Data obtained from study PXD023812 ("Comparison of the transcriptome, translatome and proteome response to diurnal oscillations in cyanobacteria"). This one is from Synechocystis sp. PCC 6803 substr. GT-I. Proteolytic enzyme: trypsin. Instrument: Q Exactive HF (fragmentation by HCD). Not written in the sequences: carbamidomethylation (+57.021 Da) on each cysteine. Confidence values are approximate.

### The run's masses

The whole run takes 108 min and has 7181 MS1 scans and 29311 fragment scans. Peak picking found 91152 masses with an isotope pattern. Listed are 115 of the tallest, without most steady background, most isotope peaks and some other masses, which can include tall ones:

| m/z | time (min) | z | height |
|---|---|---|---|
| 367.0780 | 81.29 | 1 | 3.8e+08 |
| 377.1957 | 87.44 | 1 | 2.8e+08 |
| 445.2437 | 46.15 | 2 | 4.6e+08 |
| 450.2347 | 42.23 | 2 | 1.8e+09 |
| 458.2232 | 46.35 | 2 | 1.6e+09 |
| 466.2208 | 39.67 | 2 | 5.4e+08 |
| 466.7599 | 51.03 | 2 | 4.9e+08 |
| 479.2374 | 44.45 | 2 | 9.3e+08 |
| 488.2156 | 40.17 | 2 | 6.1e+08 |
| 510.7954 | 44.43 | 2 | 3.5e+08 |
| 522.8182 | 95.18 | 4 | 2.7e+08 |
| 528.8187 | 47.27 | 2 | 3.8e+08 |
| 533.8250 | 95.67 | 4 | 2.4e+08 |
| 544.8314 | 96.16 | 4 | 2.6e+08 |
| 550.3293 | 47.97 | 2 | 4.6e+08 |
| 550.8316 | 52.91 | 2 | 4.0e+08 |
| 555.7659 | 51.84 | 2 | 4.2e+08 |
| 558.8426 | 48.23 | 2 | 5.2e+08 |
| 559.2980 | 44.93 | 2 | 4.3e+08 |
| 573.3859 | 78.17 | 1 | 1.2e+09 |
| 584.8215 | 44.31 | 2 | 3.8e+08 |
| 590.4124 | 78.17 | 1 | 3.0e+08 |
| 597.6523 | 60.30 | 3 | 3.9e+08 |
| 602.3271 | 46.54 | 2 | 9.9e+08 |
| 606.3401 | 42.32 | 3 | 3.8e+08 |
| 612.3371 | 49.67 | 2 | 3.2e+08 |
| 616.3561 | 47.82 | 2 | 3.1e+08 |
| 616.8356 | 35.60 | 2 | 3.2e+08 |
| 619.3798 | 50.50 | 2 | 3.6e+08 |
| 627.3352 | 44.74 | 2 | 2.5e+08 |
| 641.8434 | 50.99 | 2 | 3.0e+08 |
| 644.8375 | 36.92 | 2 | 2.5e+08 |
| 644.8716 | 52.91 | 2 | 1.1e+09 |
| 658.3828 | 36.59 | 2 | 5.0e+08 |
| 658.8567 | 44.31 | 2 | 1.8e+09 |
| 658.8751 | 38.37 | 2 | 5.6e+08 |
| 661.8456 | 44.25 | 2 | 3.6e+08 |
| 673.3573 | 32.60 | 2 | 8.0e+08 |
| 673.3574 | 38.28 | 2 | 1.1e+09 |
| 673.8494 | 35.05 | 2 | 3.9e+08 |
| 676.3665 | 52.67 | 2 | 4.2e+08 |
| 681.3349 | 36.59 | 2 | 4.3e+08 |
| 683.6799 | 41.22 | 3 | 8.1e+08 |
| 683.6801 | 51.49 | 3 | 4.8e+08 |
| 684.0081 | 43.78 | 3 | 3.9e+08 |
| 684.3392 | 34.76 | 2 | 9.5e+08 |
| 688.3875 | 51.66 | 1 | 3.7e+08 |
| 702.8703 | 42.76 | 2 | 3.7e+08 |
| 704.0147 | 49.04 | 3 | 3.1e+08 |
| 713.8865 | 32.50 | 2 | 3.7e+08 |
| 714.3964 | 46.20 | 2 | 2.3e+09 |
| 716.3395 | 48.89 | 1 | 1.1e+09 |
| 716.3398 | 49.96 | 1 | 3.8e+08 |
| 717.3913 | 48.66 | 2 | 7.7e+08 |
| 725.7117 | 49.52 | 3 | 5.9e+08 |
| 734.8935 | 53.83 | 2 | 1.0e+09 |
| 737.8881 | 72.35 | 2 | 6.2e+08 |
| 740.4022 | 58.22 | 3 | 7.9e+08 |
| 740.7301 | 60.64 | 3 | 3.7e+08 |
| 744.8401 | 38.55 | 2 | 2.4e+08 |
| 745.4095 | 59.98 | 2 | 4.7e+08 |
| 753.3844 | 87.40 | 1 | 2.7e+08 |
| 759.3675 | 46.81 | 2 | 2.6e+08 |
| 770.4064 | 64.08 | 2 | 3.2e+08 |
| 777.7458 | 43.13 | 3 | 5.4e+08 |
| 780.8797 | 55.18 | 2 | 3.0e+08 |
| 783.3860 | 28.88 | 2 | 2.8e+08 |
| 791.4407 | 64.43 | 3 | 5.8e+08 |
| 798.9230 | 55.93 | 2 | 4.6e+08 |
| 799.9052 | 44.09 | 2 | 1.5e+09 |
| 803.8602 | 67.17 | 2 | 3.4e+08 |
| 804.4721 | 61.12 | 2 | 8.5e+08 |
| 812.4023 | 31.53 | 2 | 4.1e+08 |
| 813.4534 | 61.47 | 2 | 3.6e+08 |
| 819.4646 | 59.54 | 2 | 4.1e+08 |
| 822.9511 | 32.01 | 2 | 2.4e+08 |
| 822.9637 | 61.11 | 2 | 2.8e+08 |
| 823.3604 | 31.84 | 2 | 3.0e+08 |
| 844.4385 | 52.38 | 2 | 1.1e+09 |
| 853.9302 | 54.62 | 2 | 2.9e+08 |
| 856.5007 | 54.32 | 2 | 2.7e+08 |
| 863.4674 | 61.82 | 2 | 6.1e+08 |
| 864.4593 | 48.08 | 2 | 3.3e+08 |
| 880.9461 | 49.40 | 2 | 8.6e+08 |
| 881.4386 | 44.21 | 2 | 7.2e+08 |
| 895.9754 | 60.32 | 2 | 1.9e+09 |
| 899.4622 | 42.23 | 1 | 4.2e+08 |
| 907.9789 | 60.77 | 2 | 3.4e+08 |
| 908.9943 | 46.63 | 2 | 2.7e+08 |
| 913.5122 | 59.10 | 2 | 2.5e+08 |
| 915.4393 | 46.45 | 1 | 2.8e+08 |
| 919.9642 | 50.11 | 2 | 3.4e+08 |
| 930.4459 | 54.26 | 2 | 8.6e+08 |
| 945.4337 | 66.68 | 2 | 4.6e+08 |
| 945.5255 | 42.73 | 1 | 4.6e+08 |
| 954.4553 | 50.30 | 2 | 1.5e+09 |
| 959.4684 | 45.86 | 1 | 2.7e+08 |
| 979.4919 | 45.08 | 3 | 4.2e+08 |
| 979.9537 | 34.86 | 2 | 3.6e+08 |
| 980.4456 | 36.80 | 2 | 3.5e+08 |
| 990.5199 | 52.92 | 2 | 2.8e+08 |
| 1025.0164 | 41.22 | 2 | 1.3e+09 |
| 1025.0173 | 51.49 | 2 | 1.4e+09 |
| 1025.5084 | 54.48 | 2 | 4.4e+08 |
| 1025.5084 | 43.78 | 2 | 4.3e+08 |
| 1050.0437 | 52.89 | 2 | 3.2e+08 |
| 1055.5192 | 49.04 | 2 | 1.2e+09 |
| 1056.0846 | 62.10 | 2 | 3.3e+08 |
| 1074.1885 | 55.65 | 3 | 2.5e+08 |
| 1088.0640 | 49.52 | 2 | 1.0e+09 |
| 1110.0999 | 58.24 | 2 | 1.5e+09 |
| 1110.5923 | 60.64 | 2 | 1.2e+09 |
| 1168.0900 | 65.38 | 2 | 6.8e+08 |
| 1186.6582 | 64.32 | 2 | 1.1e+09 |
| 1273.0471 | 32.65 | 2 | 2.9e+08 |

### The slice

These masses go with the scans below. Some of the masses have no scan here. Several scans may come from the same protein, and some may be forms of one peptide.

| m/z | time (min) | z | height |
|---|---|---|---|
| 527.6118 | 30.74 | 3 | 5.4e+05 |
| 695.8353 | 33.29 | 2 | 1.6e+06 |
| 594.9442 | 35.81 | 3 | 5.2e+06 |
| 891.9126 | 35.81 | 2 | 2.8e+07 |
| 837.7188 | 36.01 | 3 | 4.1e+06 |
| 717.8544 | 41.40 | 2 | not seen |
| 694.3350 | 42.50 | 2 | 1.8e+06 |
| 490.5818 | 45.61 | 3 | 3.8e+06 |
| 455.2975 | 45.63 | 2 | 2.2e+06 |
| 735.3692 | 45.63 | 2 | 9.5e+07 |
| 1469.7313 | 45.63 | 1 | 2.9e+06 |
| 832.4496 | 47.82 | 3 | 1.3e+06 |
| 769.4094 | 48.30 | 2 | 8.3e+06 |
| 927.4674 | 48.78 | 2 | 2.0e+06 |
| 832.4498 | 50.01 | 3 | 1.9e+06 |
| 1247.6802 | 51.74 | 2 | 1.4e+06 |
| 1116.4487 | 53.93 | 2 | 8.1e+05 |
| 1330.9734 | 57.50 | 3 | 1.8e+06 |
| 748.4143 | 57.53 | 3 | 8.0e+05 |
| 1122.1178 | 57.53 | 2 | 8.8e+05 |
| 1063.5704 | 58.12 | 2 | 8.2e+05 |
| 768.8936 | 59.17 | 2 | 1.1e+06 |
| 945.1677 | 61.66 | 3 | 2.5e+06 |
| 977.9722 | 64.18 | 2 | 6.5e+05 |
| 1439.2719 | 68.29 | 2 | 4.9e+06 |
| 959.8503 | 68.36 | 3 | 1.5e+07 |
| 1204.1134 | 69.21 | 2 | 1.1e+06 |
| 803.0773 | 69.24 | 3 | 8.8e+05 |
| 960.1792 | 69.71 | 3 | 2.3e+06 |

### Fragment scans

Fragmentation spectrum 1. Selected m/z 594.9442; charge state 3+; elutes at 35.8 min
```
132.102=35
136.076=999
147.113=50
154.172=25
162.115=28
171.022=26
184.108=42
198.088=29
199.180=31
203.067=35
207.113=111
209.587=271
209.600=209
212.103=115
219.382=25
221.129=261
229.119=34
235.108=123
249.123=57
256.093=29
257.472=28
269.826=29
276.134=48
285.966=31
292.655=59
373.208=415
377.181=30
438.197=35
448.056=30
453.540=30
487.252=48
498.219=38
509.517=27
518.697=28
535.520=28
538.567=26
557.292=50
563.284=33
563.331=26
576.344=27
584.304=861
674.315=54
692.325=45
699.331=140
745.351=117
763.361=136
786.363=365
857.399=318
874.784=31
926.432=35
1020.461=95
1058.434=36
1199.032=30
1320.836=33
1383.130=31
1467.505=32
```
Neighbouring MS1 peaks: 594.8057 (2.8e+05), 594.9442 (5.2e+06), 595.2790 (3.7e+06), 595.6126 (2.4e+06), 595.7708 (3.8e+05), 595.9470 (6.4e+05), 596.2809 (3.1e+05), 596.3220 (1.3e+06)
Identified fragments: y1 at 147.113, y3 at 373.208, y4 at 487.252, y5 at 584.304, y5(2+) at 292.655, y6 at 699.331, y7 at 786.363, y8 at 857.399, y9 at 1020.461, b2 at 249.123, b3 at 377.181, b5 at 563.284, b6 at 692.325, b7 at 763.361, b8 at 926.432, b6-H2O at 674.315, b7-H2O at 745.351, a2 at 221.129, PN-CO internal at 184.108, SD internal at 203.067, AY-CO internal at 207.113, PN internal at 212.103, VE internal at 229.119, AY internal at 235.108, FQ internal at 276.134, PNPE internal at 438.197, imm. Y at 136.076
ID: TFQSVEAYASDPNPEK (high, 99%)
Source protein: Small ribosomal subunit protein bS20 (rpsT, P73336)

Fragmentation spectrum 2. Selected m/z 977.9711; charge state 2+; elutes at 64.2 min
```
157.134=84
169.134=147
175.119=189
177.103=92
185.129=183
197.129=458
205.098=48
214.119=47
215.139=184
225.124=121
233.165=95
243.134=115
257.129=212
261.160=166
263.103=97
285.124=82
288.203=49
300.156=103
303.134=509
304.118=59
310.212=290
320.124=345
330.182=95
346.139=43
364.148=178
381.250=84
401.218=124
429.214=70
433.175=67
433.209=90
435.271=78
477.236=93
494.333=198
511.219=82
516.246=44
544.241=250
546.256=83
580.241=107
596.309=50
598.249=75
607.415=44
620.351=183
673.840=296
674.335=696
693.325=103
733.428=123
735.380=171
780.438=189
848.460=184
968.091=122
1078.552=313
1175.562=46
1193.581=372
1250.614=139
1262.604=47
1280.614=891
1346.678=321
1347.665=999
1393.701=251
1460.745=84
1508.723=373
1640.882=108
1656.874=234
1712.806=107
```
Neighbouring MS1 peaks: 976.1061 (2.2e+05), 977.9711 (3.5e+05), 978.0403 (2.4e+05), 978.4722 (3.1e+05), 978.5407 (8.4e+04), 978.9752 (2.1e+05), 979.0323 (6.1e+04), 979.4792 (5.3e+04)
Identified fragments: y1 at 175.119, y2 at 288.203, y3 at 435.271, y5 at 620.351, y6 at 735.380, y7 at 848.460, y9 at 1078.552, y10 at 1193.581, y11 at 1280.614, y12 at 1393.701, y13 at 1508.723, y15 at 1712.806, b2 at 243.134, b3 at 300.156, y10-H2O at 1175.562, y11-H2O at 1262.604, b2-H2O at 225.124, b4-H2O at 429.214, b5-H2O at 544.241, a2 at 215.139, GFD internal at 320.124, LGFD internal at 433.209
ID: ELGFDLSDTELN[Deamidated]NAFIR (high, 98%)
Source protein: 2-isopropylmalate synthase (leuA, P48576)

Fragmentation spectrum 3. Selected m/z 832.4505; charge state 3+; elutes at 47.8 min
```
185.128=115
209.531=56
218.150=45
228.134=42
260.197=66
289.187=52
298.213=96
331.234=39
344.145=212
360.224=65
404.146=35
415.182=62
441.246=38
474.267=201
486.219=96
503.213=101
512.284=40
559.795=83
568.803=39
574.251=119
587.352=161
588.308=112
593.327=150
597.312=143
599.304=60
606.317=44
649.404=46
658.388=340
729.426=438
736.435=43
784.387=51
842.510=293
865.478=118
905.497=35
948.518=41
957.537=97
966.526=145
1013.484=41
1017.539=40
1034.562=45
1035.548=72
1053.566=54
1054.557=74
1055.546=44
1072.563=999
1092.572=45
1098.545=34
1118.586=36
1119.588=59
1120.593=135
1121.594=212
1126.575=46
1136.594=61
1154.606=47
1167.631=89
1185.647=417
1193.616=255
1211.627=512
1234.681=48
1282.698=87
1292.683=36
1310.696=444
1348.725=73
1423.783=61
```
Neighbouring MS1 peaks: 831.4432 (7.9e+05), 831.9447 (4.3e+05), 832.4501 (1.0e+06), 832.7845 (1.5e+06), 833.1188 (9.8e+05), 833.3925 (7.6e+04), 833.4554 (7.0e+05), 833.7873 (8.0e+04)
Identified fragments: y2 at 218.150, y3 at 289.187, y4 at 360.224, y5 at 474.267, y6 at 587.352, y7 at 658.388, y8 at 729.426, y9 at 842.510, y10 at 957.537, y11 at 1072.563, y12 at 1185.647, y12(2+) at 593.327, b2 at 185.128, b3 at 298.213, b6 at 649.404, b7 at 736.435, b8 at 865.478, b9 at 966.526, b10 at 1053.566, b11 at 1154.606, b12 at 1211.627, b12(2+) at 606.317, b13 at 1310.696, b14 at 1423.783, y11-H2O at 1054.557, y11-NH3 at 1055.546, y12-H2O at 1167.631, b9-H2O at 948.518, b10-H2O at 1035.548, b11-H2O at 1136.594, b11-H2O(2+) at 568.803, b12-H2O at 1193.616, b12-H2O(2+) at 597.312, b13-H2O at 1292.683, a13 at 1282.698, IN internal at 228.134, LN[Deamidated]D internal at 344.145, N[Deamidated]DLA internal at 415.182
ID: ALIITHSETSTGVLN[Deamidated]DLAAINAAAK (high, 99%)
Source protein: Soluble hydrogenase 42 kD subunit (sll1559, P74281)

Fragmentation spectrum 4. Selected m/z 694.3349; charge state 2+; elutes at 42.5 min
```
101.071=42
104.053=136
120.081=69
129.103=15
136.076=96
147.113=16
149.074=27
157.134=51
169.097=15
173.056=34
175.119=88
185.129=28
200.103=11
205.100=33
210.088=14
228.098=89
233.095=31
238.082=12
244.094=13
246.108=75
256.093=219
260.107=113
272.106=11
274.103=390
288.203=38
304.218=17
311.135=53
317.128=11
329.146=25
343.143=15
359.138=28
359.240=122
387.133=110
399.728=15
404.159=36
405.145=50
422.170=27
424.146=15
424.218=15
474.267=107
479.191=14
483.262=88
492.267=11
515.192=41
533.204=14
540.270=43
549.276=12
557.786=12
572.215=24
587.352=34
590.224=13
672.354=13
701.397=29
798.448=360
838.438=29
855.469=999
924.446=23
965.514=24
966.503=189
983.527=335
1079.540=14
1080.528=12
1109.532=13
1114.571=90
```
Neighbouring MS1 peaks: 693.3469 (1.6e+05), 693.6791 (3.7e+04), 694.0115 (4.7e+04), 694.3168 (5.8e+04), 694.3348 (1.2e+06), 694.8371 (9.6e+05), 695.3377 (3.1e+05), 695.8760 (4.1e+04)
Identified fragments: y1 at 175.119, y2 at 288.203, y3 at 359.240, y4 at 474.267, y5 at 587.352, y6 at 701.397, y7 at 798.448, y7(2+) at 399.728, y8 at 855.469, y9 at 983.527, y9(2+) at 492.267, y10 at 1114.571, y10(2+) at 557.786, b2 at 173.056, b3 at 274.103, b4 at 405.145, b5 at 533.204, b6 at 590.224, y8-NH3 at 838.438, y9-H2O at 965.514, y9-NH3 at 966.503, y9-H2O(2+) at 483.262, y10-NH3(2+) at 549.276, b3-H2O at 256.093, b4-H2O at 387.133, b5-H2O at 515.192, b6-H2O at 572.215, a3 at 246.108, AL-CO internal at 157.134, AL internal at 185.129, TM-CO internal at 205.100, TM internal at 233.095, MQ internal at 260.107, MQG internal at 317.128, imm. Q at 101.071, imm. M at 104.053
ID: DGTMQGPNLDALR (high, 99%)
Source protein: 1-(5-phosphoribosyl)-5-[(5-phosphoribosylamino)methylideneamino] imidazole-4-carboxamide isomerase (hisA, P74561)

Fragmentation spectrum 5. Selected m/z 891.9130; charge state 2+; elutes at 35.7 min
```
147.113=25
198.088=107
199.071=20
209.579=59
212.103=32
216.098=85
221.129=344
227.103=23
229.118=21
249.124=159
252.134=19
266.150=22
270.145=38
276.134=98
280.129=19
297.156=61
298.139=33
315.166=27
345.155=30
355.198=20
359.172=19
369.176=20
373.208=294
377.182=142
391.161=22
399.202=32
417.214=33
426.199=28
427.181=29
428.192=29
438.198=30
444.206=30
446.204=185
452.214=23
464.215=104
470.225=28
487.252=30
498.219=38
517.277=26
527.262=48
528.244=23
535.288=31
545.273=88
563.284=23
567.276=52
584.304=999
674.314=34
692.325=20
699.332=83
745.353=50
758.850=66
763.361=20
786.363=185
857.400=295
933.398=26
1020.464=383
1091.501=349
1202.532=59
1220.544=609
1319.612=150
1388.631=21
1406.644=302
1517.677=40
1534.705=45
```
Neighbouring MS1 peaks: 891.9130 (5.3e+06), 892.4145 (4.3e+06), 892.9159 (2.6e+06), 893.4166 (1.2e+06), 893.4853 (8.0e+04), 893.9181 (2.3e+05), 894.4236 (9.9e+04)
Same neutral mass as scan 1, in a different charge state and at about the same time. The peaks in common include that scan's y1, y3, y4, y5, y6, y7, y8 and y9.
Identified fragments: y1 at 147.113, y3 at 373.208, y4 at 487.252, y5 at 584.304, y6 at 699.332, y7 at 786.363, y8 at 857.400, y9 at 1020.464, y10 at 1091.501, y11 at 1220.544, y12 at 1319.612, y13 at 1406.644, y14 at 1534.705, b2 at 249.124, b3 at 377.182, b4 at 464.215, b5 at 563.284, b6 at 692.325, b7 at 763.361, y3-H2O at 355.198, y4-NH3 at 470.225, y5-NH3 at 567.276, y11-H2O at 1202.532, y13-H2O at 1388.631, y14-NH3 at 1517.677, y14-H2O(2+) at 758.850, b3-H2O at 359.172, b4-H2O at 446.204, b5-H2O at 545.273, b6-H2O at 674.314, b7-H2O at 745.353, a2 at 221.129, a5 at 535.288, QS-H2O internal at 198.088, PN internal at 212.103, QS internal at 216.098, PE internal at 227.103, VE internal at 229.118, FQ internal at 276.134, QSV-H2O internal at 297.156, QSV internal at 315.166, PNPE internal at 438.198, QSVE internal at 444.206
ID: TFQSVEAYASDPNPEK (high, 99%)
Source protein: Small ribosomal subunit protein bS20 (rpsT, P73336)

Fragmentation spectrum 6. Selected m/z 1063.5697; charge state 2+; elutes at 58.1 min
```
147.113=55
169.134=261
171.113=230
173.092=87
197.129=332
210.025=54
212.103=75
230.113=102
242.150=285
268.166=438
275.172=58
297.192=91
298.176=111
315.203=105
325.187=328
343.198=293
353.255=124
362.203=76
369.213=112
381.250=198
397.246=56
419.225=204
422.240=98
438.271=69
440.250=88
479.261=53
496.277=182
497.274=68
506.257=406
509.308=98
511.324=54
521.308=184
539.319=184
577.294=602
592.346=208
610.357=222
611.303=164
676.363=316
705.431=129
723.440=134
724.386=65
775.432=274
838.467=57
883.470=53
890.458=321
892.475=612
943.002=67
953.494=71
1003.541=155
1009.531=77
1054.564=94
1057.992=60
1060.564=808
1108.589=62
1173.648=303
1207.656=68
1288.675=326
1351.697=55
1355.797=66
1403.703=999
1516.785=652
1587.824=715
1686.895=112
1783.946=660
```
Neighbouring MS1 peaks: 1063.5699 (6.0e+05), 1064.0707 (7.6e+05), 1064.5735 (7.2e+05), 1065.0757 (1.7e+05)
Identified fragments: y1 at 147.113, y2 at 275.172, y3 at 362.203, y4 at 419.225, y5 at 506.257, y6 at 577.294, y7 at 676.363, y8 at 775.432, y9 at 890.458, y10 at 1003.541, y11 at 1060.564, y12 at 1173.648, y13 at 1288.675, y14 at 1403.703, y15 at 1516.785, y16 at 1587.824, y17 at 1686.895, y18 at 1783.946, y18(2+) at 892.475, y19(2+) at 943.002, b2 at 171.113, b3 at 242.150, b4 at 343.198, b5 at 440.250, b6 at 539.319, b7 at 610.357, b8 at 723.440, b9 at 838.467, b10 at 953.494, y18-H2O(2+) at 883.470, b4-H2O at 325.187, b5-H2O at 422.240, b6-H2O at 521.308, b7-H2O at 592.346, b8-H2O at 705.431, a4 at 315.203, a6 at 511.324, precursor-H2O(2+) at 1054.564, PV-CO internal at 169.134, AT internal at 173.092, PV internal at 197.129, GAT-H2O internal at 212.103, GAT internal at 230.113, PVA internal at 268.166, TPV internal at 298.176, ATPV internal at 369.213, PVAI internal at 381.250, PVAID internal at 496.277, PVAIDD internal at 611.303
ID: LGATPVAIDDLGLDVVASGSQK (high, 99%)
Source protein: Soluble hydrogenase 42 kD subunit (sll1559, P74281)

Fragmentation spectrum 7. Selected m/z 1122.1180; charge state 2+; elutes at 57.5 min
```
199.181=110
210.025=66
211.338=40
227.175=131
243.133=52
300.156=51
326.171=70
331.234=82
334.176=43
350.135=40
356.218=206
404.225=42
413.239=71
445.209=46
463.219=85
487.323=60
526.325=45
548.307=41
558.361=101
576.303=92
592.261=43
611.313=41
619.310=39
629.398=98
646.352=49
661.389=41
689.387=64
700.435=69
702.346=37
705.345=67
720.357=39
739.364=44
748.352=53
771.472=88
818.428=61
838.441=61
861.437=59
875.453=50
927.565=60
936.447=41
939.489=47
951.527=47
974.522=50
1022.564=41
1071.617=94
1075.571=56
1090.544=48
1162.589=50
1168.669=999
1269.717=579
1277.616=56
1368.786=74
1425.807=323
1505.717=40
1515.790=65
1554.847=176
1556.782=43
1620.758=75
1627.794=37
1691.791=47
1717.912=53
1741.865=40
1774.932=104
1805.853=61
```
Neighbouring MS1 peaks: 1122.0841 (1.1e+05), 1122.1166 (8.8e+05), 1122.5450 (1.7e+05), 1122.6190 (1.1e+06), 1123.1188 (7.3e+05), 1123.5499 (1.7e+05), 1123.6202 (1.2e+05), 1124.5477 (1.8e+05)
Identified fragments: y3 at 331.234, y5 at 487.323, y6 at 558.361, y7 at 629.398, y8 at 700.435, y9 at 771.472, y11 at 927.565, y13 at 1071.617, y14 at 1168.669, y15 at 1269.717, y16 at 1368.786, y17 at 1425.807, y18 at 1554.847, y19 at 1717.912, y20 at 1774.932, b2 at 227.175, b3 at 356.218, b5 at 526.325, b6 at 689.387, b7 at 818.428, b8 at 875.453, b9 at 974.522, b10 at 1075.571, a2 at 199.181, a6 at 661.389, IE internal at 243.133, ELG internal at 300.156, LGY internal at 334.176, GYE internal at 350.135, IELG internal at 413.239, ELGY internal at 463.219
ID: LIELGYEGVTPGSGVAAAAGVLAK (high, 99%)
Source protein: Soluble hydrogenase 42 kD subunit (sll1559, P74281)

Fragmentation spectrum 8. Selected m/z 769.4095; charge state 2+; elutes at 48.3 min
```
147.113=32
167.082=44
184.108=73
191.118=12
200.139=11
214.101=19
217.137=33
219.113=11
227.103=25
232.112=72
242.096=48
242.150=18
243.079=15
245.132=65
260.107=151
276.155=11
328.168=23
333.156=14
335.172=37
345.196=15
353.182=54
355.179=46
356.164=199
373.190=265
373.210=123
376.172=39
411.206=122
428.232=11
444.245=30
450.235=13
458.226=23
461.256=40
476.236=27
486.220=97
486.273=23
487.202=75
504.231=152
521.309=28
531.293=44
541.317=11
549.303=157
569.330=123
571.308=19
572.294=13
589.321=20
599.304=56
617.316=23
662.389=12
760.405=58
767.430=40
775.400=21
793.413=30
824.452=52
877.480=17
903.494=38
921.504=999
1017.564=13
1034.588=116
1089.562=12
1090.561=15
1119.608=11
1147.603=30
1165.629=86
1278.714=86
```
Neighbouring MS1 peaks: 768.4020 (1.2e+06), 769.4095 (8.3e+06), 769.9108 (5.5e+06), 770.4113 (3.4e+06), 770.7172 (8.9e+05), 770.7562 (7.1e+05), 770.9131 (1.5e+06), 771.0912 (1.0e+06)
Identified fragments: y1 at 147.113, y2 at 276.155, y3 at 373.210, y5 at 569.330, y7 at 767.430, y8 at 824.452, y9 at 921.504, y9(2+) at 461.256, y10 at 1034.588, y12 at 1278.714, b2 at 260.107, b3 at 373.190, b4 at 504.231, b5 at 617.316, y9-H2O at 903.494, y10-NH3 at 1017.564, b2-H2O at 242.096, b2-NH3 at 243.079, b3-H2O at 355.179, b3-NH3 at 356.164, b4-H2O at 486.220, b4-NH3 at 487.202, b5-H2O at 599.304, b11-H2O at 1147.603, a2 at 232.112, a3 at 345.196, a4 at 476.236, a5 at 589.321, precursor-H2O(2+) at 760.405, ML-CO internal at 217.137, PE internal at 227.103, ML internal at 245.132, PGPT internal at 353.182, MLM internal at 376.172, PGPTP internal at 450.235, PGPTPV internal at 549.303
ID: QMLMIPGPTPVPEK (high, 99%)
Source protein: Soluble hydrogenase 42 kD subunit (sll1559, P74281)

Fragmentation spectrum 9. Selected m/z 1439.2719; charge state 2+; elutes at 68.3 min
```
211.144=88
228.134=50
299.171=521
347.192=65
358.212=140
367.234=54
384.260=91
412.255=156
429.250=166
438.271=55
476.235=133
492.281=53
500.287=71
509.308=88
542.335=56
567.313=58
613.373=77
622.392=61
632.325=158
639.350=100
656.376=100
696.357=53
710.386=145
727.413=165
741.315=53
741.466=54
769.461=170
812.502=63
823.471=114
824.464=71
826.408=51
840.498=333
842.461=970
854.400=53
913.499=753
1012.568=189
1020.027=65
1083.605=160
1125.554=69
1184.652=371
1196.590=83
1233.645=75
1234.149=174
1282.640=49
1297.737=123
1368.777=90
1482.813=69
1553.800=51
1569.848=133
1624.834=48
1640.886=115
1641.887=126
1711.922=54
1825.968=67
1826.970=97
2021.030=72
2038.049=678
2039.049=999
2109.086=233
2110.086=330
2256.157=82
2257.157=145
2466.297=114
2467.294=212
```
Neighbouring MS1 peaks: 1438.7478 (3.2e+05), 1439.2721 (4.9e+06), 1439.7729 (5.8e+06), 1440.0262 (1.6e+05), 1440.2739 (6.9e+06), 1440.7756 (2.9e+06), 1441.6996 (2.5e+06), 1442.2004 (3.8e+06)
Identified fragments: y3 at 347.192, y4 at 476.235, y6 at 632.325, y8 at 842.461, y9 at 913.499, y10 at 1012.568, y11 at 1083.605, y12 at 1184.652, y13 at 1297.737, y14 at 1368.777, y15 at 1482.813, y16 at 1569.848, y17 at 1640.886, y18 at 1711.922, y19 at 1825.968, y21 at 2038.049, y22 at 2109.086, y23 at 2256.157, y25 at 2466.297, y25(2+) at 1233.645, b3 at 299.171, b4 at 412.255, b5 at 509.308, b6 at 622.392, b7 at 769.461, b8 at 840.498, y21-NH3 at 2021.030, b5-NH3 at 492.281, b8-NH3 at 823.471, a4 at 384.260, a7 at 741.466, a8 at 812.502, LP internal at 211.144, LN internal at 228.134, PLF internal at 358.212, PLGV internal at 367.234, PLFA internal at 429.250, LNLP internal at 438.271, PLGVEA internal at 567.313, y25(2+) iso1 at 1234.149, y17 iso1 at 1641.887, y19 iso1 at 1826.970, y21 iso1 at 2039.049, y22 iso1 at 2110.086, y23 iso1 at 2257.157, y25 iso1 at 2467.294
ID: ALNLPLFAPDNAASNAITAVAPLGVEAEK (high, 99%)
Source protein: Soluble hydrogenase 42 kD subunit (sll1559, P74281)

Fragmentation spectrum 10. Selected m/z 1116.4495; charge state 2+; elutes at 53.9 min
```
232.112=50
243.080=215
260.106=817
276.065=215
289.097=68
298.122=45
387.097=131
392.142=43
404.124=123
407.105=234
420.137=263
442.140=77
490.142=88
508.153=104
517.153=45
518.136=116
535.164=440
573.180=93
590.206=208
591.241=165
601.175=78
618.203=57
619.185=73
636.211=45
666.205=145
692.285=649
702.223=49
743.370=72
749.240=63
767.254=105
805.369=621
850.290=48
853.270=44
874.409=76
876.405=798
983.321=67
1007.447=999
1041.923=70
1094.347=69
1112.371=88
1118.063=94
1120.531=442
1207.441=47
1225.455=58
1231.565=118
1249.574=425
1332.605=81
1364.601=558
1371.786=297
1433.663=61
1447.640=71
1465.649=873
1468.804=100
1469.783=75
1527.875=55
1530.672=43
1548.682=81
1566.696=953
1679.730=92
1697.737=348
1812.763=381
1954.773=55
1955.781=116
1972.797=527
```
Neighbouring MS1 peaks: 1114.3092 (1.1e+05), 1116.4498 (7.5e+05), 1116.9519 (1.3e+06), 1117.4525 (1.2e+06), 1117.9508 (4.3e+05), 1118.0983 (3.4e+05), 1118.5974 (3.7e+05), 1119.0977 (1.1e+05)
Identified fragments: y5 at 591.241, y6 at 692.285, y7 at 805.369, y8 at 876.405, y9 at 1007.447, y10 at 1120.531, y11 at 1249.574, y12 at 1364.601, y13 at 1465.649, y14 at 1566.696, y15 at 1697.737, y16 at 1812.763, y17 at 1972.797, b2 at 260.106, b3 at 420.137, b4 at 535.164, b5 at 666.205, b6 at 767.254, b8 at 983.321, b9 at 1112.371, b10 at 1225.455, y11-H2O at 1231.565, y13-H2O at 1447.640, y14-H2O at 1548.682, y15-H2O at 1679.730, y17-H2O at 1954.773, y17-NH3 at 1955.781, y18-H2O(2+) at 1041.923, b2-NH3 at 243.080, b4-H2O at 517.153, b4-NH3 at 518.136, b6-H2O at 749.240, b7-H2O at 850.290, b10-H2O at 1207.441, a2 at 232.112, a3 at 392.142, CD internal at 276.065, QC internal at 289.097, QCD internal at 404.124, CDM internal at 407.105, CDMT internal at 508.153
ID: MQCDMTTDEIMALTRGEDD (high, 99%)
Source protein: Ssr6048 protein (ssr6048, Q6YRV6)

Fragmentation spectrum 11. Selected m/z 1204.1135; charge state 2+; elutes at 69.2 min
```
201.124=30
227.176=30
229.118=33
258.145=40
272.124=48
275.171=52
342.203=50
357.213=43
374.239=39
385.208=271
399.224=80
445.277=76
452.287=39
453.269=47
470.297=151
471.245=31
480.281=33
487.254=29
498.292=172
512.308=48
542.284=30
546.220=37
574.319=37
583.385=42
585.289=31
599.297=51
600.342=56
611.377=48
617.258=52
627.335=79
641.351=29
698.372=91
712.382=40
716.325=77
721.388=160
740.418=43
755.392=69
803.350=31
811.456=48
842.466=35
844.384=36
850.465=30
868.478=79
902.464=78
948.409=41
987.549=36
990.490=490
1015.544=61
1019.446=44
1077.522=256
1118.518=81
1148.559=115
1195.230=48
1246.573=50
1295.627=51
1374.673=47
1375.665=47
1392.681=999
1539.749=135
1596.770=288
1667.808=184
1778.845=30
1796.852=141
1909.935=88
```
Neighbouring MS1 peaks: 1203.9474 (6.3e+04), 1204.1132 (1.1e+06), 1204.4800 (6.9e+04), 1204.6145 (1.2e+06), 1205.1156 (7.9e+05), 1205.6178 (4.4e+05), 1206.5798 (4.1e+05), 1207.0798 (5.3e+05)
Identified fragments: y2 at 275.171, y3 at 374.239, y4 at 445.277, y5 at 574.319, y6 at 721.388, y9 at 990.490, y10 at 1077.522, y11 at 1148.559, y12 at 1295.627, y13 at 1392.681, y14 at 1539.749, y15 at 1596.770, y16 at 1667.808, y17 at 1796.852, y18 at 1909.935, b4 at 385.208, b5 at 498.292, b6 at 611.377, b7 at 740.418, b8 at 811.456, b9 at 868.478, b10 at 1015.544, y2-NH3 at 258.145, y3-NH3 at 357.213, y13-H2O at 1374.673, y13-NH3 at 1375.665, y17-H2O at 1778.845, b5-H2O at 480.281, b9-H2O at 850.465, a5 at 470.297, a6 at 583.385, a10 at 987.549, DI-CO internal at 201.124, II internal at 227.176, DI internal at 229.118, GVD internal at 272.124, DII internal at 342.203, DIIE internal at 471.245, PGDFE internal at 546.220, PGDFEA internal at 617.258
ID: LGVDIIEAGFPFASPGDFEAVQK (high, 99%)
Source protein: 2-isopropylmalate synthase (leuA, P48576)

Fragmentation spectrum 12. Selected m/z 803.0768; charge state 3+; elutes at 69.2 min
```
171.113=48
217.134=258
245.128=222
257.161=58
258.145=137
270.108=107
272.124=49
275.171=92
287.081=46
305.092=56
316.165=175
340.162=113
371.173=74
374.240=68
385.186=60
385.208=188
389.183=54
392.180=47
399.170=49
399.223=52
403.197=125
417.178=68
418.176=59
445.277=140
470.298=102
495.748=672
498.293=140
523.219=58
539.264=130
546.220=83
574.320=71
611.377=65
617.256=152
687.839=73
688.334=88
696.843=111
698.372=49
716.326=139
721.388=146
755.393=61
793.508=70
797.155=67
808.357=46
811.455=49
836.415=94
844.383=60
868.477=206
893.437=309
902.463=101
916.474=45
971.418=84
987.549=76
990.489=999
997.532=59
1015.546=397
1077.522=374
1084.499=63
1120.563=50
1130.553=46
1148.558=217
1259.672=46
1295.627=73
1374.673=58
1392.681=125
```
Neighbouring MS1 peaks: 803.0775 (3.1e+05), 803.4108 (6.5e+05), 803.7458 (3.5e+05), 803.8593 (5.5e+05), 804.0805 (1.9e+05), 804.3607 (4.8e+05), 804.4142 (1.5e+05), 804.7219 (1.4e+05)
Same neutral mass as scan 11, at another charge and at about the same time. The peaks in common include scan 11's y4, y5, y6, y9, y10, y11, y12 and y13.
Identified fragments: y2 at 275.171, y3 at 374.240, y4 at 445.277, y5 at 574.320, y6 at 721.388, y7 at 836.415, y8 at 893.437, y9 at 990.489, y9(2+) at 495.748, y10 at 1077.522, y10(2+) at 539.264, y11 at 1148.558, y12 at 1295.627, y13 at 1392.681, y13(2+) at 696.843, b2 at 171.113, b4 at 385.208, b5 at 498.293, b6 at 611.377, b8 at 811.455, b9 at 868.477, b10 at 1015.546, b12 at 1259.672, y2-H2O at 257.161, y2-NH3 at 258.145, y11-H2O at 1130.553, y13-H2O at 1374.673, y13-H2O(2+) at 687.839, y13-NH3(2+) at 688.334, b10-H2O at 997.532, a5 at 470.298, a10 at 987.549, FP-CO internal at 217.134, FP internal at 245.128, PGD internal at 270.108, GVD internal at 272.124, PFA internal at 316.165, PFAS internal at 403.197, PGDFE internal at 546.220, PGDFEA internal at 617.256
ID: LGVDIIEAGFPFASPGDFEAVQK (high, 99%)
Source protein: 2-isopropylmalate synthase (leuA, P48576)
Probable second peptide in the scan: EMGVYLDYICSGLS (2+, m/z 803.86): b4 at 417.178, y5 at 523.219, b7 at 808.357, b8 at 971.418, b9 at 1084.499

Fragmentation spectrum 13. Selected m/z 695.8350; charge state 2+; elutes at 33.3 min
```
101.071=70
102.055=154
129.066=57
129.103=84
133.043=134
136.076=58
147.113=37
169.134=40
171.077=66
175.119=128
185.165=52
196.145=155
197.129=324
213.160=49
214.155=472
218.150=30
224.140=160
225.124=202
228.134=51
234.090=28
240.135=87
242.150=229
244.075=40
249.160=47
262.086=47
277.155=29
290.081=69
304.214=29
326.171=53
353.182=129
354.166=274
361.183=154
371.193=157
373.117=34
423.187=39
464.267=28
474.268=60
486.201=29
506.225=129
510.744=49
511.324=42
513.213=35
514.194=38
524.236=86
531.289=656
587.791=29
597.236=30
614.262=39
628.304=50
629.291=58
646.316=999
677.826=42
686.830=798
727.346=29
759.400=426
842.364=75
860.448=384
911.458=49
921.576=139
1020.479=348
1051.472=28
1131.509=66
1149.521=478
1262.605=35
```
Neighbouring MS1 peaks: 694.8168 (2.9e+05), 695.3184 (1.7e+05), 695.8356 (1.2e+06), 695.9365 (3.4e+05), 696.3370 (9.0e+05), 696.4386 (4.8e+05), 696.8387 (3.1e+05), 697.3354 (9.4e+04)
Identified fragments: y1 at 175.119, y3 at 361.183, y4 at 474.268, y5 at 531.289, y6 at 646.316, y7 at 759.400, y8 at 860.448, y9 at 1020.479, y9(2+) at 510.744, y10 at 1149.521, y11 at 1262.605, b2 at 242.150, b3 at 371.193, y6-H2O at 628.304, y6-NH3 at 629.291, y10-H2O at 1131.509, b2-H2O at 224.140, b2-NH3 at 225.124, b3-H2O at 353.182, b3-NH3 at 354.166, b4-H2O at 513.213, b4-NH3 at 514.194, b5-H2O at 614.262, b6-H2O at 727.346, b7-H2O at 842.364, a1 at 101.071, a2 at 214.155, precursor-H2O(2+) at 686.830, GIG internal at 228.134, CT-CO internal at 234.090, CT-H2O internal at 244.075, CT internal at 262.086, EC internal at 290.081, imm. E at 102.055, imm. C(cam) at 133.043
ID: QLECTIN[Deamidated]GIGER (high, 99%)
Source protein: 2-isopropylmalate synthase (leuA, P48576)

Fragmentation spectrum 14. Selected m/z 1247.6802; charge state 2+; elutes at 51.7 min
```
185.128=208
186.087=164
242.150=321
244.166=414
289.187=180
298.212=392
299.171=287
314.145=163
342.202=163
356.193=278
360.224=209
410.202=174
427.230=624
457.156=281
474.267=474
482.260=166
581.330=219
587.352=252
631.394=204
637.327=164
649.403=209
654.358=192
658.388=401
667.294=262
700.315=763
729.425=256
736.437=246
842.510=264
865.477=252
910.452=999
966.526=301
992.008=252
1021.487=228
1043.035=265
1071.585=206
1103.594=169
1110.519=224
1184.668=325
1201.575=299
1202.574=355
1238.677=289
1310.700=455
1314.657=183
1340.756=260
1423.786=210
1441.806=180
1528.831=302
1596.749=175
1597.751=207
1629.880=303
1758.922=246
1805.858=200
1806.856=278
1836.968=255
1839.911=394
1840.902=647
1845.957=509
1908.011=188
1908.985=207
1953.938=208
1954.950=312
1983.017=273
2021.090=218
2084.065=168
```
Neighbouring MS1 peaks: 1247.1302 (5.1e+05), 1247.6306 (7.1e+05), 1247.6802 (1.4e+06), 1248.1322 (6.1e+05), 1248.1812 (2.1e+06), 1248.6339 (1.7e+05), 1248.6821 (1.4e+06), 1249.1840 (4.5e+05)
Against scan 3, this peptide measures about 0.98 Da lighter. The peaks in common include that scan's b14, y3, y4, y5, y6, y7, y8 and y9. Shifted by that mass: that scan's y11 to 1071.585, y12 to 1184.668.
Identified fragments: y3 at 289.187, y4 at 360.224, y5 at 474.267, y6 at 587.352, y7 at 658.388, y8 at 729.425, y9 at 842.510, y11 at 1071.585, y12 at 1184.668, y14 at 1340.756, y15 at 1441.806, y16 at 1528.831, y17 at 1629.880, y18 at 1758.922, y19 at 1845.957, y20 at 1983.017, y20(2+) at 992.008, y21 at 2084.065, b2 at 185.128, b3 at 298.212, b6 at 649.403, b7 at 736.437, b8 at 865.477, b9 at 966.526, b13 at 1310.700, b14 at 1423.786, b18 at 1836.968, b19 at 1908.011, b20 at 2021.090, b22(2+) at 1103.594, b6-H2O at 631.394, precursor-H2O(2+) at 1238.677, NA internal at 186.087, AIN internal at 299.171
ID: ALIITHSETSTGVLNDLAAINAAAK (high, 99%)
Source protein: Soluble hydrogenase 42 kD subunit (sll1559, P74281)

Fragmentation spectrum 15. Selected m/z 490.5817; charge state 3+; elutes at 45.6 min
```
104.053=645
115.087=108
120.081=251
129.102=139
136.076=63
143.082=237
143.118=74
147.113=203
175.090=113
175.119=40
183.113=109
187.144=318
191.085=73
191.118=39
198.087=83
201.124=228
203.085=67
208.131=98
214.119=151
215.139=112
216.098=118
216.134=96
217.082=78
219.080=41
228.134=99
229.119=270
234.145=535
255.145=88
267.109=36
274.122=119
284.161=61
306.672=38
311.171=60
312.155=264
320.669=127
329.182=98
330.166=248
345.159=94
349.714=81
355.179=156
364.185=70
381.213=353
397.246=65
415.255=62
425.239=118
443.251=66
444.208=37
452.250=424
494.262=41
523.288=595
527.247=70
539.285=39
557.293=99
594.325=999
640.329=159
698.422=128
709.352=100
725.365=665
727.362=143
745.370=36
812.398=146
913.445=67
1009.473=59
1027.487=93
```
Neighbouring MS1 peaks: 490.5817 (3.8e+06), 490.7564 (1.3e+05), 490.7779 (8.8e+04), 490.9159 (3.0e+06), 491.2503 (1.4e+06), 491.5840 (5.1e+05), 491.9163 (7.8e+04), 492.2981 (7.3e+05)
Identified fragments: y1 at 147.113, y2 at 234.145, y3 at 381.213, y4 at 452.250, y5 at 523.288, y6 at 594.325, y7 at 725.365, y8 at 812.398, y9 at 913.445, y10 at 1027.487, b2 at 229.119, b3 at 330.166, b4 at 443.251, b5 at 557.293, b7 at 745.370, y1-H2O at 129.102, y2-H2O at 216.134, y3-NH3 at 364.185, y10-H2O at 1009.473, b3-H2O at 312.155, b4-H2O at 425.239, b5-H2O at 539.285, b6-H2O at 640.329, b7-H2O at 727.362, a2 at 201.124, a4 at 415.255, AA-CO internal at 115.087, AA internal at 143.082, MA-CO internal at 175.090, TI-CO internal at 187.144, SM-CO internal at 191.085, NT-H2O internal at 198.087, MA internal at 203.085, AAA internal at 214.119, TI internal at 215.139, NT internal at 216.098, DT internal at 217.082, SM internal at 219.080, IN internal at 228.134, MAA internal at 274.122, TIN-H2O internal at 311.171, TIN internal at 329.182, MAAA internal at 345.159, DTIN internal at 444.208, imm. M at 104.053, imm. F at 120.081
ID: LDTINTSMAAAFSK (high, 99%)
Source protein: Small ribosomal subunit protein bS20 (rpsT, P73336)

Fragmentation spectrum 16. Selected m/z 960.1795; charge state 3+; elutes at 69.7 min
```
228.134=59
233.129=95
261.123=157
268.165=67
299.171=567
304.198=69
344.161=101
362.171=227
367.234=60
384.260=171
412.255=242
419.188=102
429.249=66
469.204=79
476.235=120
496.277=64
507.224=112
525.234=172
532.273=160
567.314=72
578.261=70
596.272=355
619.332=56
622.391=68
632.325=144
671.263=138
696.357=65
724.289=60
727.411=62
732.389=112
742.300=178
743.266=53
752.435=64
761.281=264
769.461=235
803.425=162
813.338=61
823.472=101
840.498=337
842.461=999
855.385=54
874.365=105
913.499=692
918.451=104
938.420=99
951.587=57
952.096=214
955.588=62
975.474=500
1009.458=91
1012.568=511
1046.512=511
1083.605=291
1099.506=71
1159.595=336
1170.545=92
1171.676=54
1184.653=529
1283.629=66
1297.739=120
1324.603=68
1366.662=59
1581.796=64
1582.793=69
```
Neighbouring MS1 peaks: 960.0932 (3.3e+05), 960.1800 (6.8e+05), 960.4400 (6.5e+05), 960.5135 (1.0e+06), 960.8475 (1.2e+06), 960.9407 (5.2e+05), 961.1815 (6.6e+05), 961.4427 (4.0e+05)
Compared with scan 9, this peptide measures about 0.99 Da heavier. Shared peaks include scan 9's y4, y6, y8, y9, y10, y11, y12 and y13.
Identified fragments: y4 at 476.235, y6 at 632.325, y8 at 842.461, y9 at 913.499, y10 at 1012.568, y11 at 1083.605, y12 at 1184.653, y13 at 1297.739, b3 at 299.171, b4 at 412.255, b6 at 622.391, b7 at 769.461, b8 at 840.498, b16 at 1581.796, b7-NH3 at 752.435, b8-NH3 at 823.472, a4 at 384.260, LN internal at 228.134, VAP internal at 268.165, PLGV internal at 367.234, PLFA internal at 429.249, PDNAA internal at 469.204, PLGVE internal at 496.277, PLGVEA internal at 567.314, b16 iso1 at 1582.793
ID: ALNLPLFAPDNAASN[Deamidated]AITAVAPLGVEAEK (medium, 70%) / ALNLPLFAPDN[Deamidated]AASNAITAVAPLGVEAEK (very low, 10%) / other (very low, 20%)
Too few site-determining ions to place the modification firmly.
Source protein: Soluble hydrogenase 42 kD subunit (sll1559, P74281)

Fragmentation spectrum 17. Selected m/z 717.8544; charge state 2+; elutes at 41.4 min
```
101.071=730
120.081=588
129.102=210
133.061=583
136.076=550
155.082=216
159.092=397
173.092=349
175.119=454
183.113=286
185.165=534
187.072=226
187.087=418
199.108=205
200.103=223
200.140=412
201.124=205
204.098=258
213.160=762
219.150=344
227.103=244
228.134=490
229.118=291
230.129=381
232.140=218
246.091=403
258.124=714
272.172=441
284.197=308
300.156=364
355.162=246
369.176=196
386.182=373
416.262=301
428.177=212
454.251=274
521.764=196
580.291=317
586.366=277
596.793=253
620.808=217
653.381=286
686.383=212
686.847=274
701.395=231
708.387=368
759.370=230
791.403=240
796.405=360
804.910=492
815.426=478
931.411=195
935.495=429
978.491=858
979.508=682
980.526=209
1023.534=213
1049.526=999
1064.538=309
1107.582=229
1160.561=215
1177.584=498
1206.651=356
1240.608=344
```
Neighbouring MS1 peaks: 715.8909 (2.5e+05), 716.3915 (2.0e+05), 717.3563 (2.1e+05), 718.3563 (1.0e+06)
Identified fragments: y1 at 175.119, y2 at 272.172, y6 at 686.383, y7 at 815.426, y8 at 978.491, y9 at 1049.526, y10 at 1177.584, b2 at 258.124, b3 at 386.182, y10-NH3 at 1160.561, y10-H2O(2+) at 580.291, a2 at 230.129, imm. Q at 101.071, imm. Y at 136.076, imm. W at 159.092
ID: AWQAYET[Formyl]ATIPR (low, 45%) / AWQAYETAT[Formyl]IPR (low, 45%)
Too few site-determining ions to place the modification firmly.
Source protein: Soluble hydrogenase 42 kD subunit (sll1559, P74281)

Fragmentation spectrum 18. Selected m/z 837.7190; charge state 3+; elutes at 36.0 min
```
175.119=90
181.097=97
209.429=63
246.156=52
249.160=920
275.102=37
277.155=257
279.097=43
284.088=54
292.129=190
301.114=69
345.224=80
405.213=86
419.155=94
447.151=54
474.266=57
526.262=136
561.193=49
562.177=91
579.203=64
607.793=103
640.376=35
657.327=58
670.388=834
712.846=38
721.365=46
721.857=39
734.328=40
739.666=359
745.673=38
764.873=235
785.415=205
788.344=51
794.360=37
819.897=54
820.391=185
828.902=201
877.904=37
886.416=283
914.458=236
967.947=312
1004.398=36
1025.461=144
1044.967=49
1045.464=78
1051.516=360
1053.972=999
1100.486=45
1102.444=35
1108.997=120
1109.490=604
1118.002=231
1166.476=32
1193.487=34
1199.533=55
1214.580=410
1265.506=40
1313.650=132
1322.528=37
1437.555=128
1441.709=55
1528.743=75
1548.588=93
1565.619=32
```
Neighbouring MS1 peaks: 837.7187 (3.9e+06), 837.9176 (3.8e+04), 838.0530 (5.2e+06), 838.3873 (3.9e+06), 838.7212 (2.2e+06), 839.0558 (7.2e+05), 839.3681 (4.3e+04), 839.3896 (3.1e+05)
Identified fragments: y1 at 175.119, y2 at 246.156, y3 at 345.224, y4 at 474.266, y6 at 670.388, y7 at 785.415, y8 at 914.458, y9 at 1051.516, y9(2+) at 526.262, y10 at 1214.580, y10(2+) at 607.793, y11 at 1313.650, y11(2+) at 657.327, y12 at 1441.709, y13 at 1528.743, y13(2+) at 764.873, y14(2+) at 828.902, y15(2+) at 886.416, y16(2+) at 967.947, y17(2+) at 1025.461, y18(2+) at 1053.972, y19(2+) at 1118.002, y19(3+) at 745.673, y20(2+) at 1199.533, b2 at 277.155, b3 at 405.213, y12-NH3(2+) at 712.846, y14-H2O(2+) at 819.897, y14-NH3(2+) at 820.391, y15-NH3(2+) at 877.904, y18-H2O(2+) at 1044.967, y18-NH3(2+) at 1045.464, y19-H2O(2+) at 1108.997, y19-NH3(2+) at 1109.490, a2 at 249.160, DY internal at 279.097, YQ internal at 292.129, QGD internal at 301.114
ID: LYQGDYDQSQVYHEDPVEVAR (high, 99%)
Source protein: 1-(5-phosphoribosyl)-5-[(5-phosphoribosylamino)methylideneamino] imidazole-4-carboxamide isomerase (hisA, P74561)

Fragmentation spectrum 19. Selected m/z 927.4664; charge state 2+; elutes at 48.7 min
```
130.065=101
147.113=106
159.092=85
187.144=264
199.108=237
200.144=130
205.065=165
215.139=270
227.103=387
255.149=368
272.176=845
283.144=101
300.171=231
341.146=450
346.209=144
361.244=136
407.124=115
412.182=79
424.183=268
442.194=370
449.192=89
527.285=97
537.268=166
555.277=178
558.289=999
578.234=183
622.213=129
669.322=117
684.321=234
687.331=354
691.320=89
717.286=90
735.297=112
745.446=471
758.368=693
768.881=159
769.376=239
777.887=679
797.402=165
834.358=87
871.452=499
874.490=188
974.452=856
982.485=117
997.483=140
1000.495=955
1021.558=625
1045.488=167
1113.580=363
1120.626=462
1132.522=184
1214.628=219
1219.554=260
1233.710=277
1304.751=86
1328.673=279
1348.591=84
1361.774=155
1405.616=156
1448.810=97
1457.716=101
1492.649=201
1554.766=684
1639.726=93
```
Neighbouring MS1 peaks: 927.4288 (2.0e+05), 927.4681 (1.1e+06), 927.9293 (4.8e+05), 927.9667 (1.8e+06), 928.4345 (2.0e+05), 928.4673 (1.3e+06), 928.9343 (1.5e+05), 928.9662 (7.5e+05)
Identified fragments: y1 at 147.113, y3 at 346.209, y5 at 558.289, y6 at 687.331, y7 at 758.368, y8 at 871.452, y9 at 1000.495, y10 at 1113.580, y11 at 1214.628, y12 at 1328.673, y13 at 1457.716, y14 at 1554.766, y14(2+) at 777.887, b2 at 300.171, y6-H2O at 669.322, y9-H2O at 982.485, y14-H2O(2+) at 768.881, y14-NH3(2+) at 769.376, a2 at 272.176, TI-CO internal at 187.144, PE-CO internal at 199.108, TI internal at 215.139, PE internal at 227.103, PEN internal at 341.146, PDQA internal at 412.182, PENT internal at 442.194, PENTI internal at 555.277, PENTIE internal at 684.321, imm. W at 159.092
ID: WLPENTIEIAEPDQAK (high, 99%)
Source protein: Probable transcriptional regulatory protein slr0989 (slr0989, P74514)
Probable second peptide in the scan: M[Oxidation]GSDSGALVFEPSTVTIK (2+, m/z 927.96): b2 at 205.065, y3 at 361.244, b4 at 407.124, b7 at 622.213, b8 at 735.297, y7 at 745.446, y8 at 874.490, y9 at 1021.558, y10 at 1120.626, y11 at 1233.710, y12 at 1304.751, y13 at 1361.774, y14 at 1448.810

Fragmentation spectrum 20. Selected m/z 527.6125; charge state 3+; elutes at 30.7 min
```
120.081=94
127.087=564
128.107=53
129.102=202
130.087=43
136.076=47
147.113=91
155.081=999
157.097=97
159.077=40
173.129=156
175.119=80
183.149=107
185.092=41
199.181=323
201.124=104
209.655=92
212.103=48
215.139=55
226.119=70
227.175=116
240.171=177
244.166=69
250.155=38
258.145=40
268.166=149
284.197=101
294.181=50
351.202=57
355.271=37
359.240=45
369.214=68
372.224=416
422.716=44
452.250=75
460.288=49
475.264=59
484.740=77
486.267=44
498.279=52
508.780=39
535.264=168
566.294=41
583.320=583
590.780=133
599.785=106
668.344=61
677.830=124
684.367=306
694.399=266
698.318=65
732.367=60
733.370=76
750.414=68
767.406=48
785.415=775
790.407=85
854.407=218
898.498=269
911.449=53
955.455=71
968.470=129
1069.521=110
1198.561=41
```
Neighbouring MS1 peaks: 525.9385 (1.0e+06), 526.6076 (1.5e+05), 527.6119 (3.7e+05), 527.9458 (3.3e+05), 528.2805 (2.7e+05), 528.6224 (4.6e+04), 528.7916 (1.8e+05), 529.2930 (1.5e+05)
Identified fragments: y1 at 175.119, y3 at 359.240, y4 at 460.288, y6 at 694.399, y8 at 911.449, y9 at 968.470, y9(2+) at 484.740, y10 at 1069.521, y10(2+) at 535.264, y11 at 1198.561, y11(2+) at 599.785, y13(2+) at 677.830, b2 at 227.175, b3 at 284.197, y11-H2O(2+) at 590.780, a2 at 199.181
ID: ILGVETGGCPHTAIR (high, 99%)
Source protein: Urease accessory protein UreG (ureG, P72955)

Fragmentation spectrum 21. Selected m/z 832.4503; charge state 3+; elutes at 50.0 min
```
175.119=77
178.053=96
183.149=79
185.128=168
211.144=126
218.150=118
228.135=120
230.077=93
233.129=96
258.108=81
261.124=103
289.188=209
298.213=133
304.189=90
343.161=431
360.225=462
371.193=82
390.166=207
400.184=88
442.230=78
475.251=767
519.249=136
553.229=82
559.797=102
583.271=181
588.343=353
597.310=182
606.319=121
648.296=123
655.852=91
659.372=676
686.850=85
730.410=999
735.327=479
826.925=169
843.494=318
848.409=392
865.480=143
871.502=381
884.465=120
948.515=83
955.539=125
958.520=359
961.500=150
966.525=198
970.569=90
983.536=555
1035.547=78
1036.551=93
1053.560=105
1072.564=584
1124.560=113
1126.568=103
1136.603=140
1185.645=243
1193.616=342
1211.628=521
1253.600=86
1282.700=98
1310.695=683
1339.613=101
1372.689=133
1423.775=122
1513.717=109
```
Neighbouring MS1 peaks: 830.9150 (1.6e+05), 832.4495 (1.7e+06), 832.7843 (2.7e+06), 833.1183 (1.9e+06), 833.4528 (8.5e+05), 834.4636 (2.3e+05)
Same precursor as scan 3, but 2 min later. A modification may sit on another residue here, which would move the fragments between the two sites. The peaks in common include that scan's b12(2+), b13, b14, y2, y3, y4, y11 and y12.
Identified fragments: y2 at 218.150, y3 at 289.188, y4 at 360.225, y5 at 475.251, y7 at 659.372, y8 at 730.410, y9 at 843.494, y10 at 958.520, y11 at 1072.564, y12 at 1185.645, b2 at 185.128, b3 at 298.213, b8 at 865.480, b9 at 966.525, b10 at 1053.560, b12 at 1211.628, b12(2+) at 606.319, b13 at 1310.695, b13(2+) at 655.852, b14 at 1423.775, b16(2+) at 826.925, b9-H2O at 948.515, b10-H2O at 1035.547, b11-H2O at 1136.603, b12-H2O at 1193.616, b12-H2O(2+) at 597.310, a13 at 1282.700, LN internal at 228.135, ND internal at 230.077, N[Deamidated]AA internal at 258.108, LND internal at 343.161, DLAA internal at 371.193, VLND internal at 442.230, b10-H2O iso1 at 1036.551
ID: ALIITHSETSTGVLNDLAAIN[Deamidated]AAAK (high, 99%)
Source protein: Soluble hydrogenase 42 kD subunit (sll1559, P74281)

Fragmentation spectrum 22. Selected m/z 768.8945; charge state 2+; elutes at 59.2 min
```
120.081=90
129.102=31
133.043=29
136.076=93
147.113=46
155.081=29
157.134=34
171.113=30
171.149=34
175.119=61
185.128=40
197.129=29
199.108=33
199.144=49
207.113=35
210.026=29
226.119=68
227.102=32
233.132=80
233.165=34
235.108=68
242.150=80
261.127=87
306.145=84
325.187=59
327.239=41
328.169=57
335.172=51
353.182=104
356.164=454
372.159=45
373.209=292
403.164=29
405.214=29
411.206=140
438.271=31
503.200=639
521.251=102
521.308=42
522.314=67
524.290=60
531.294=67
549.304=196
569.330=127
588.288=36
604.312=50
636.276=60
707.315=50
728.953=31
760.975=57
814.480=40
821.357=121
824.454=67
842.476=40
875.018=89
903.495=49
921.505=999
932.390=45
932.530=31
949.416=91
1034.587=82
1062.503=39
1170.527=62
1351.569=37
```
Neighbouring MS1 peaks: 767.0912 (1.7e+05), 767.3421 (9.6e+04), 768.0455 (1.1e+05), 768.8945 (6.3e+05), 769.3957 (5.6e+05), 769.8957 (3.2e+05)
Compared with scan 8, the neutral mass is about 1.03 Da lighter. Shared peaks include that scan's y1, y3, y5, y8, y9 and y10. Shifted by that mass: scan 8's b4 to 503.200.
Identified fragments: y1 at 147.113, y3 at 373.209, y5 at 569.330, y8 at 824.454, y9 at 921.505, y10 at 1034.587, b3 at 356.164, b4 at 503.200, y1-H2O at 129.102, y9-H2O at 903.495, a3 at 328.169, PG internal at 155.081, PT-CO internal at 171.113, PV internal at 197.129, PT internal at 199.108, PE internal at 227.102, LM[Oxidation]-CO internal at 233.132, LM[Oxidation] internal at 261.127, PGPT internal at 353.182, PGPTPV internal at 549.304
ID: [Gln->pyro-Glu]-QMLM[Oxidation]IPGPTPVPEK (high, 98%)
Source protein: Soluble hydrogenase 42 kD subunit (sll1559, P74281)

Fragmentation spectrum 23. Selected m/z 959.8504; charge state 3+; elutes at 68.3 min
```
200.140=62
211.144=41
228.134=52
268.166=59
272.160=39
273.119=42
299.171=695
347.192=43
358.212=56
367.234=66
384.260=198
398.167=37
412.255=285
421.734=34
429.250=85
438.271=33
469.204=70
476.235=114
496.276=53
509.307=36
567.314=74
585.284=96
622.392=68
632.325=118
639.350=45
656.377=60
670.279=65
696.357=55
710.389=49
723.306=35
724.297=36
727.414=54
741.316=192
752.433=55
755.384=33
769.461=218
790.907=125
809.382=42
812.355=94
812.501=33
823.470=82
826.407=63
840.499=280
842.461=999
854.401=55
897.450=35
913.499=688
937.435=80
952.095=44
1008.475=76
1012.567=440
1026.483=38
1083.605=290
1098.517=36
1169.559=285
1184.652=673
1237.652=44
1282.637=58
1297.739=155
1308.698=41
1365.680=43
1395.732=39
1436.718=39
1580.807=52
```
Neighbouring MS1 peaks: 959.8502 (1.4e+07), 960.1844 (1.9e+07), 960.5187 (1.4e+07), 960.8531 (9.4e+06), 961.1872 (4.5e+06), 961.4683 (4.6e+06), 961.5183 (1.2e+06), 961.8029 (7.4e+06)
The same neutral mass as scan 9, at another charge and at about the same time. Recurring here: that scan's y4, y6, y8, y9, y10, y11, y12 and y13.
Identified fragments: y3 at 347.192, y4 at 476.235, y6 at 632.325, y8 at 842.461, y8(2+) at 421.734, y9 at 913.499, y10 at 1012.567, y11 at 1083.605, y12 at 1184.652, y13 at 1297.739, b3 at 299.171, b4 at 412.255, b5 at 509.307, b6 at 622.392, b7 at 769.461, b8 at 840.499, b12 at 1237.652, b13 at 1308.698, b14 at 1395.732, b16 at 1580.807, b7-NH3 at 752.433, b8-NH3 at 823.470, a4 at 384.260, a8 at 812.501, LN-CO internal at 200.140, LP internal at 211.144, LN internal at 228.134, VAP internal at 268.166, TAV internal at 272.160, ASN internal at 273.119, PLF internal at 358.212, PLGV internal at 367.234, APDN internal at 398.167, PLFA internal at 429.250, LNLP internal at 438.271, PDNAA internal at 469.204, PLGVE internal at 496.276, PLGVEA internal at 567.314
ID: ALNLPLFAPDNAASNAITAVAPLGVEAEK (high, 99%)
Source protein: Soluble hydrogenase 42 kD subunit (sll1559, P74281)

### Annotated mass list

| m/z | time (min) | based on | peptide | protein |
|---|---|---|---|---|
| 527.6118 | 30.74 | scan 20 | ILGVETGGCPHTAIR | ureG |
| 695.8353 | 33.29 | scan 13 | QLECTIN[Deamidated]GIGER | leuA |
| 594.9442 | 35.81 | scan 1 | TFQSVEAYASDPNPEK | rpsT |
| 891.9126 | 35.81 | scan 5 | TFQSVEAYASDPNPEK | rpsT |
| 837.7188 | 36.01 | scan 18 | LYQGDYDQSQVYHEDPVEVAR | hisA |
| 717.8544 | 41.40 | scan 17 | AWQAYET[Formyl]ATIPR (site uncertain) | Soluble hydrogenase 42 kD subunit (P74281) |
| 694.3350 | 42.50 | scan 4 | DGTMQGPNLDALR | hisA |
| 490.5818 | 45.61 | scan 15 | LDTINTSMAAAFSK | rpsT |
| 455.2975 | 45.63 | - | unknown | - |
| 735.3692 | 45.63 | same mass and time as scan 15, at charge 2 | LDTINTSMAAAFSK | rpsT |
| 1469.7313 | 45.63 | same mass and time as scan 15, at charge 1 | LDTINTSMAAAFSK | rpsT |
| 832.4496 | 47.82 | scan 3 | ALIITHSETSTGVLN[Deamidated]DLAAINAAAK | Soluble hydrogenase 42 kD subunit (P74281) |
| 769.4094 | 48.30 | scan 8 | QMLMIPGPTPVPEK | Soluble hydrogenase 42 kD subunit (P74281) |
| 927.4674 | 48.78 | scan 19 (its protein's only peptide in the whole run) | WLPENTIEIAEPDQAK | slr0989 (rests on one peptide) |
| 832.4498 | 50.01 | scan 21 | ALIITHSETSTGVLNDLAAIN[Deamidated]AAAK | Soluble hydrogenase 42 kD subunit (P74281) |
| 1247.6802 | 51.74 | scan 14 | ALIITHSETSTGVLNDLAAINAAAK | Soluble hydrogenase 42 kD subunit (P74281) |
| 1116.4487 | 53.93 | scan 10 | MQCDMTTDEIMALTRGEDD | Ssr6048 protein (Q6YRV6) |
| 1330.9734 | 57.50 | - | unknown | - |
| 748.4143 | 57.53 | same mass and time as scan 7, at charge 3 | LIELGYEGVTPGSGVAAAAGVLAK | Soluble hydrogenase 42 kD subunit (P74281) |
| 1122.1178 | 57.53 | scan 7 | LIELGYEGVTPGSGVAAAAGVLAK | Soluble hydrogenase 42 kD subunit (P74281) |
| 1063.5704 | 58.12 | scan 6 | LGATPVAIDDLGLDVVASGSQK | Soluble hydrogenase 42 kD subunit (P74281) |
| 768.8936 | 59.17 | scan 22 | [Gln->pyro-Glu]-QMLM[Oxidation]IPGPTPVPEK | Soluble hydrogenase 42 kD subunit (P74281) |
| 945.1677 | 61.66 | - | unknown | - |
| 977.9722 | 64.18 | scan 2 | ELGFDLSDTELN[Deamidated]NAFIR | leuA |
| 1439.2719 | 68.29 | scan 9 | ALNLPLFAPDNAASNAITAVAPLGVEAEK | Soluble hydrogenase 42 kD subunit (P74281) |
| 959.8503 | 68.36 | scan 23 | ALNLPLFAPDNAASNAITAVAPLGVEAEK | Soluble hydrogenase 42 kD subunit (P74281) |
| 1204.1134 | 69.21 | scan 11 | LGVDIIEAGFPFASPGDFEAVQK | leuA |
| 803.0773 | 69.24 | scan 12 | LGVDIIEAGFPFASPGDFEAVQK | leuA |
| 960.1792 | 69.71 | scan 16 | ALNLPLFAPDNAASN[Deamidated]AITAVAPLGVEAEK (site uncertain) | Soluble hydrogenase 42 kD subunit (P74281) |

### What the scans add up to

- Scans 1, 5 and 15: 2 peptides of Small ribosomal subunit protein bS20 (rpsT, P73336). These scans cover residues 35-64 of its 97 residues.
- Scans 2, 11, 12 and 13: 3 peptides of 2-isopropylmalate synthase (leuA, P48576). These scans cover residues 41-63, 230-241 and 360-376 of its 533 residues.
- Scans 3, 6, 7, 8, 9, 14, 16, 17, 21, 22 and 23: 6 peptides of Soluble hydrogenase 42 kD subunit (sll1559, P74281). These scans cover residues 5-18, 134-158, 173-194, 211-222, 283-311 and 360-383 of its 384 residues.
- Scans 4 and 18: 2 peptides of 1-(5-phosphoribosyl)-5-[(5-phosphoribosylamino)methylideneamino] imidazole-4-carboxamide isomerase (hisA, P74561). These scans cover residues 17-37 and 171-183 of its 256 residues.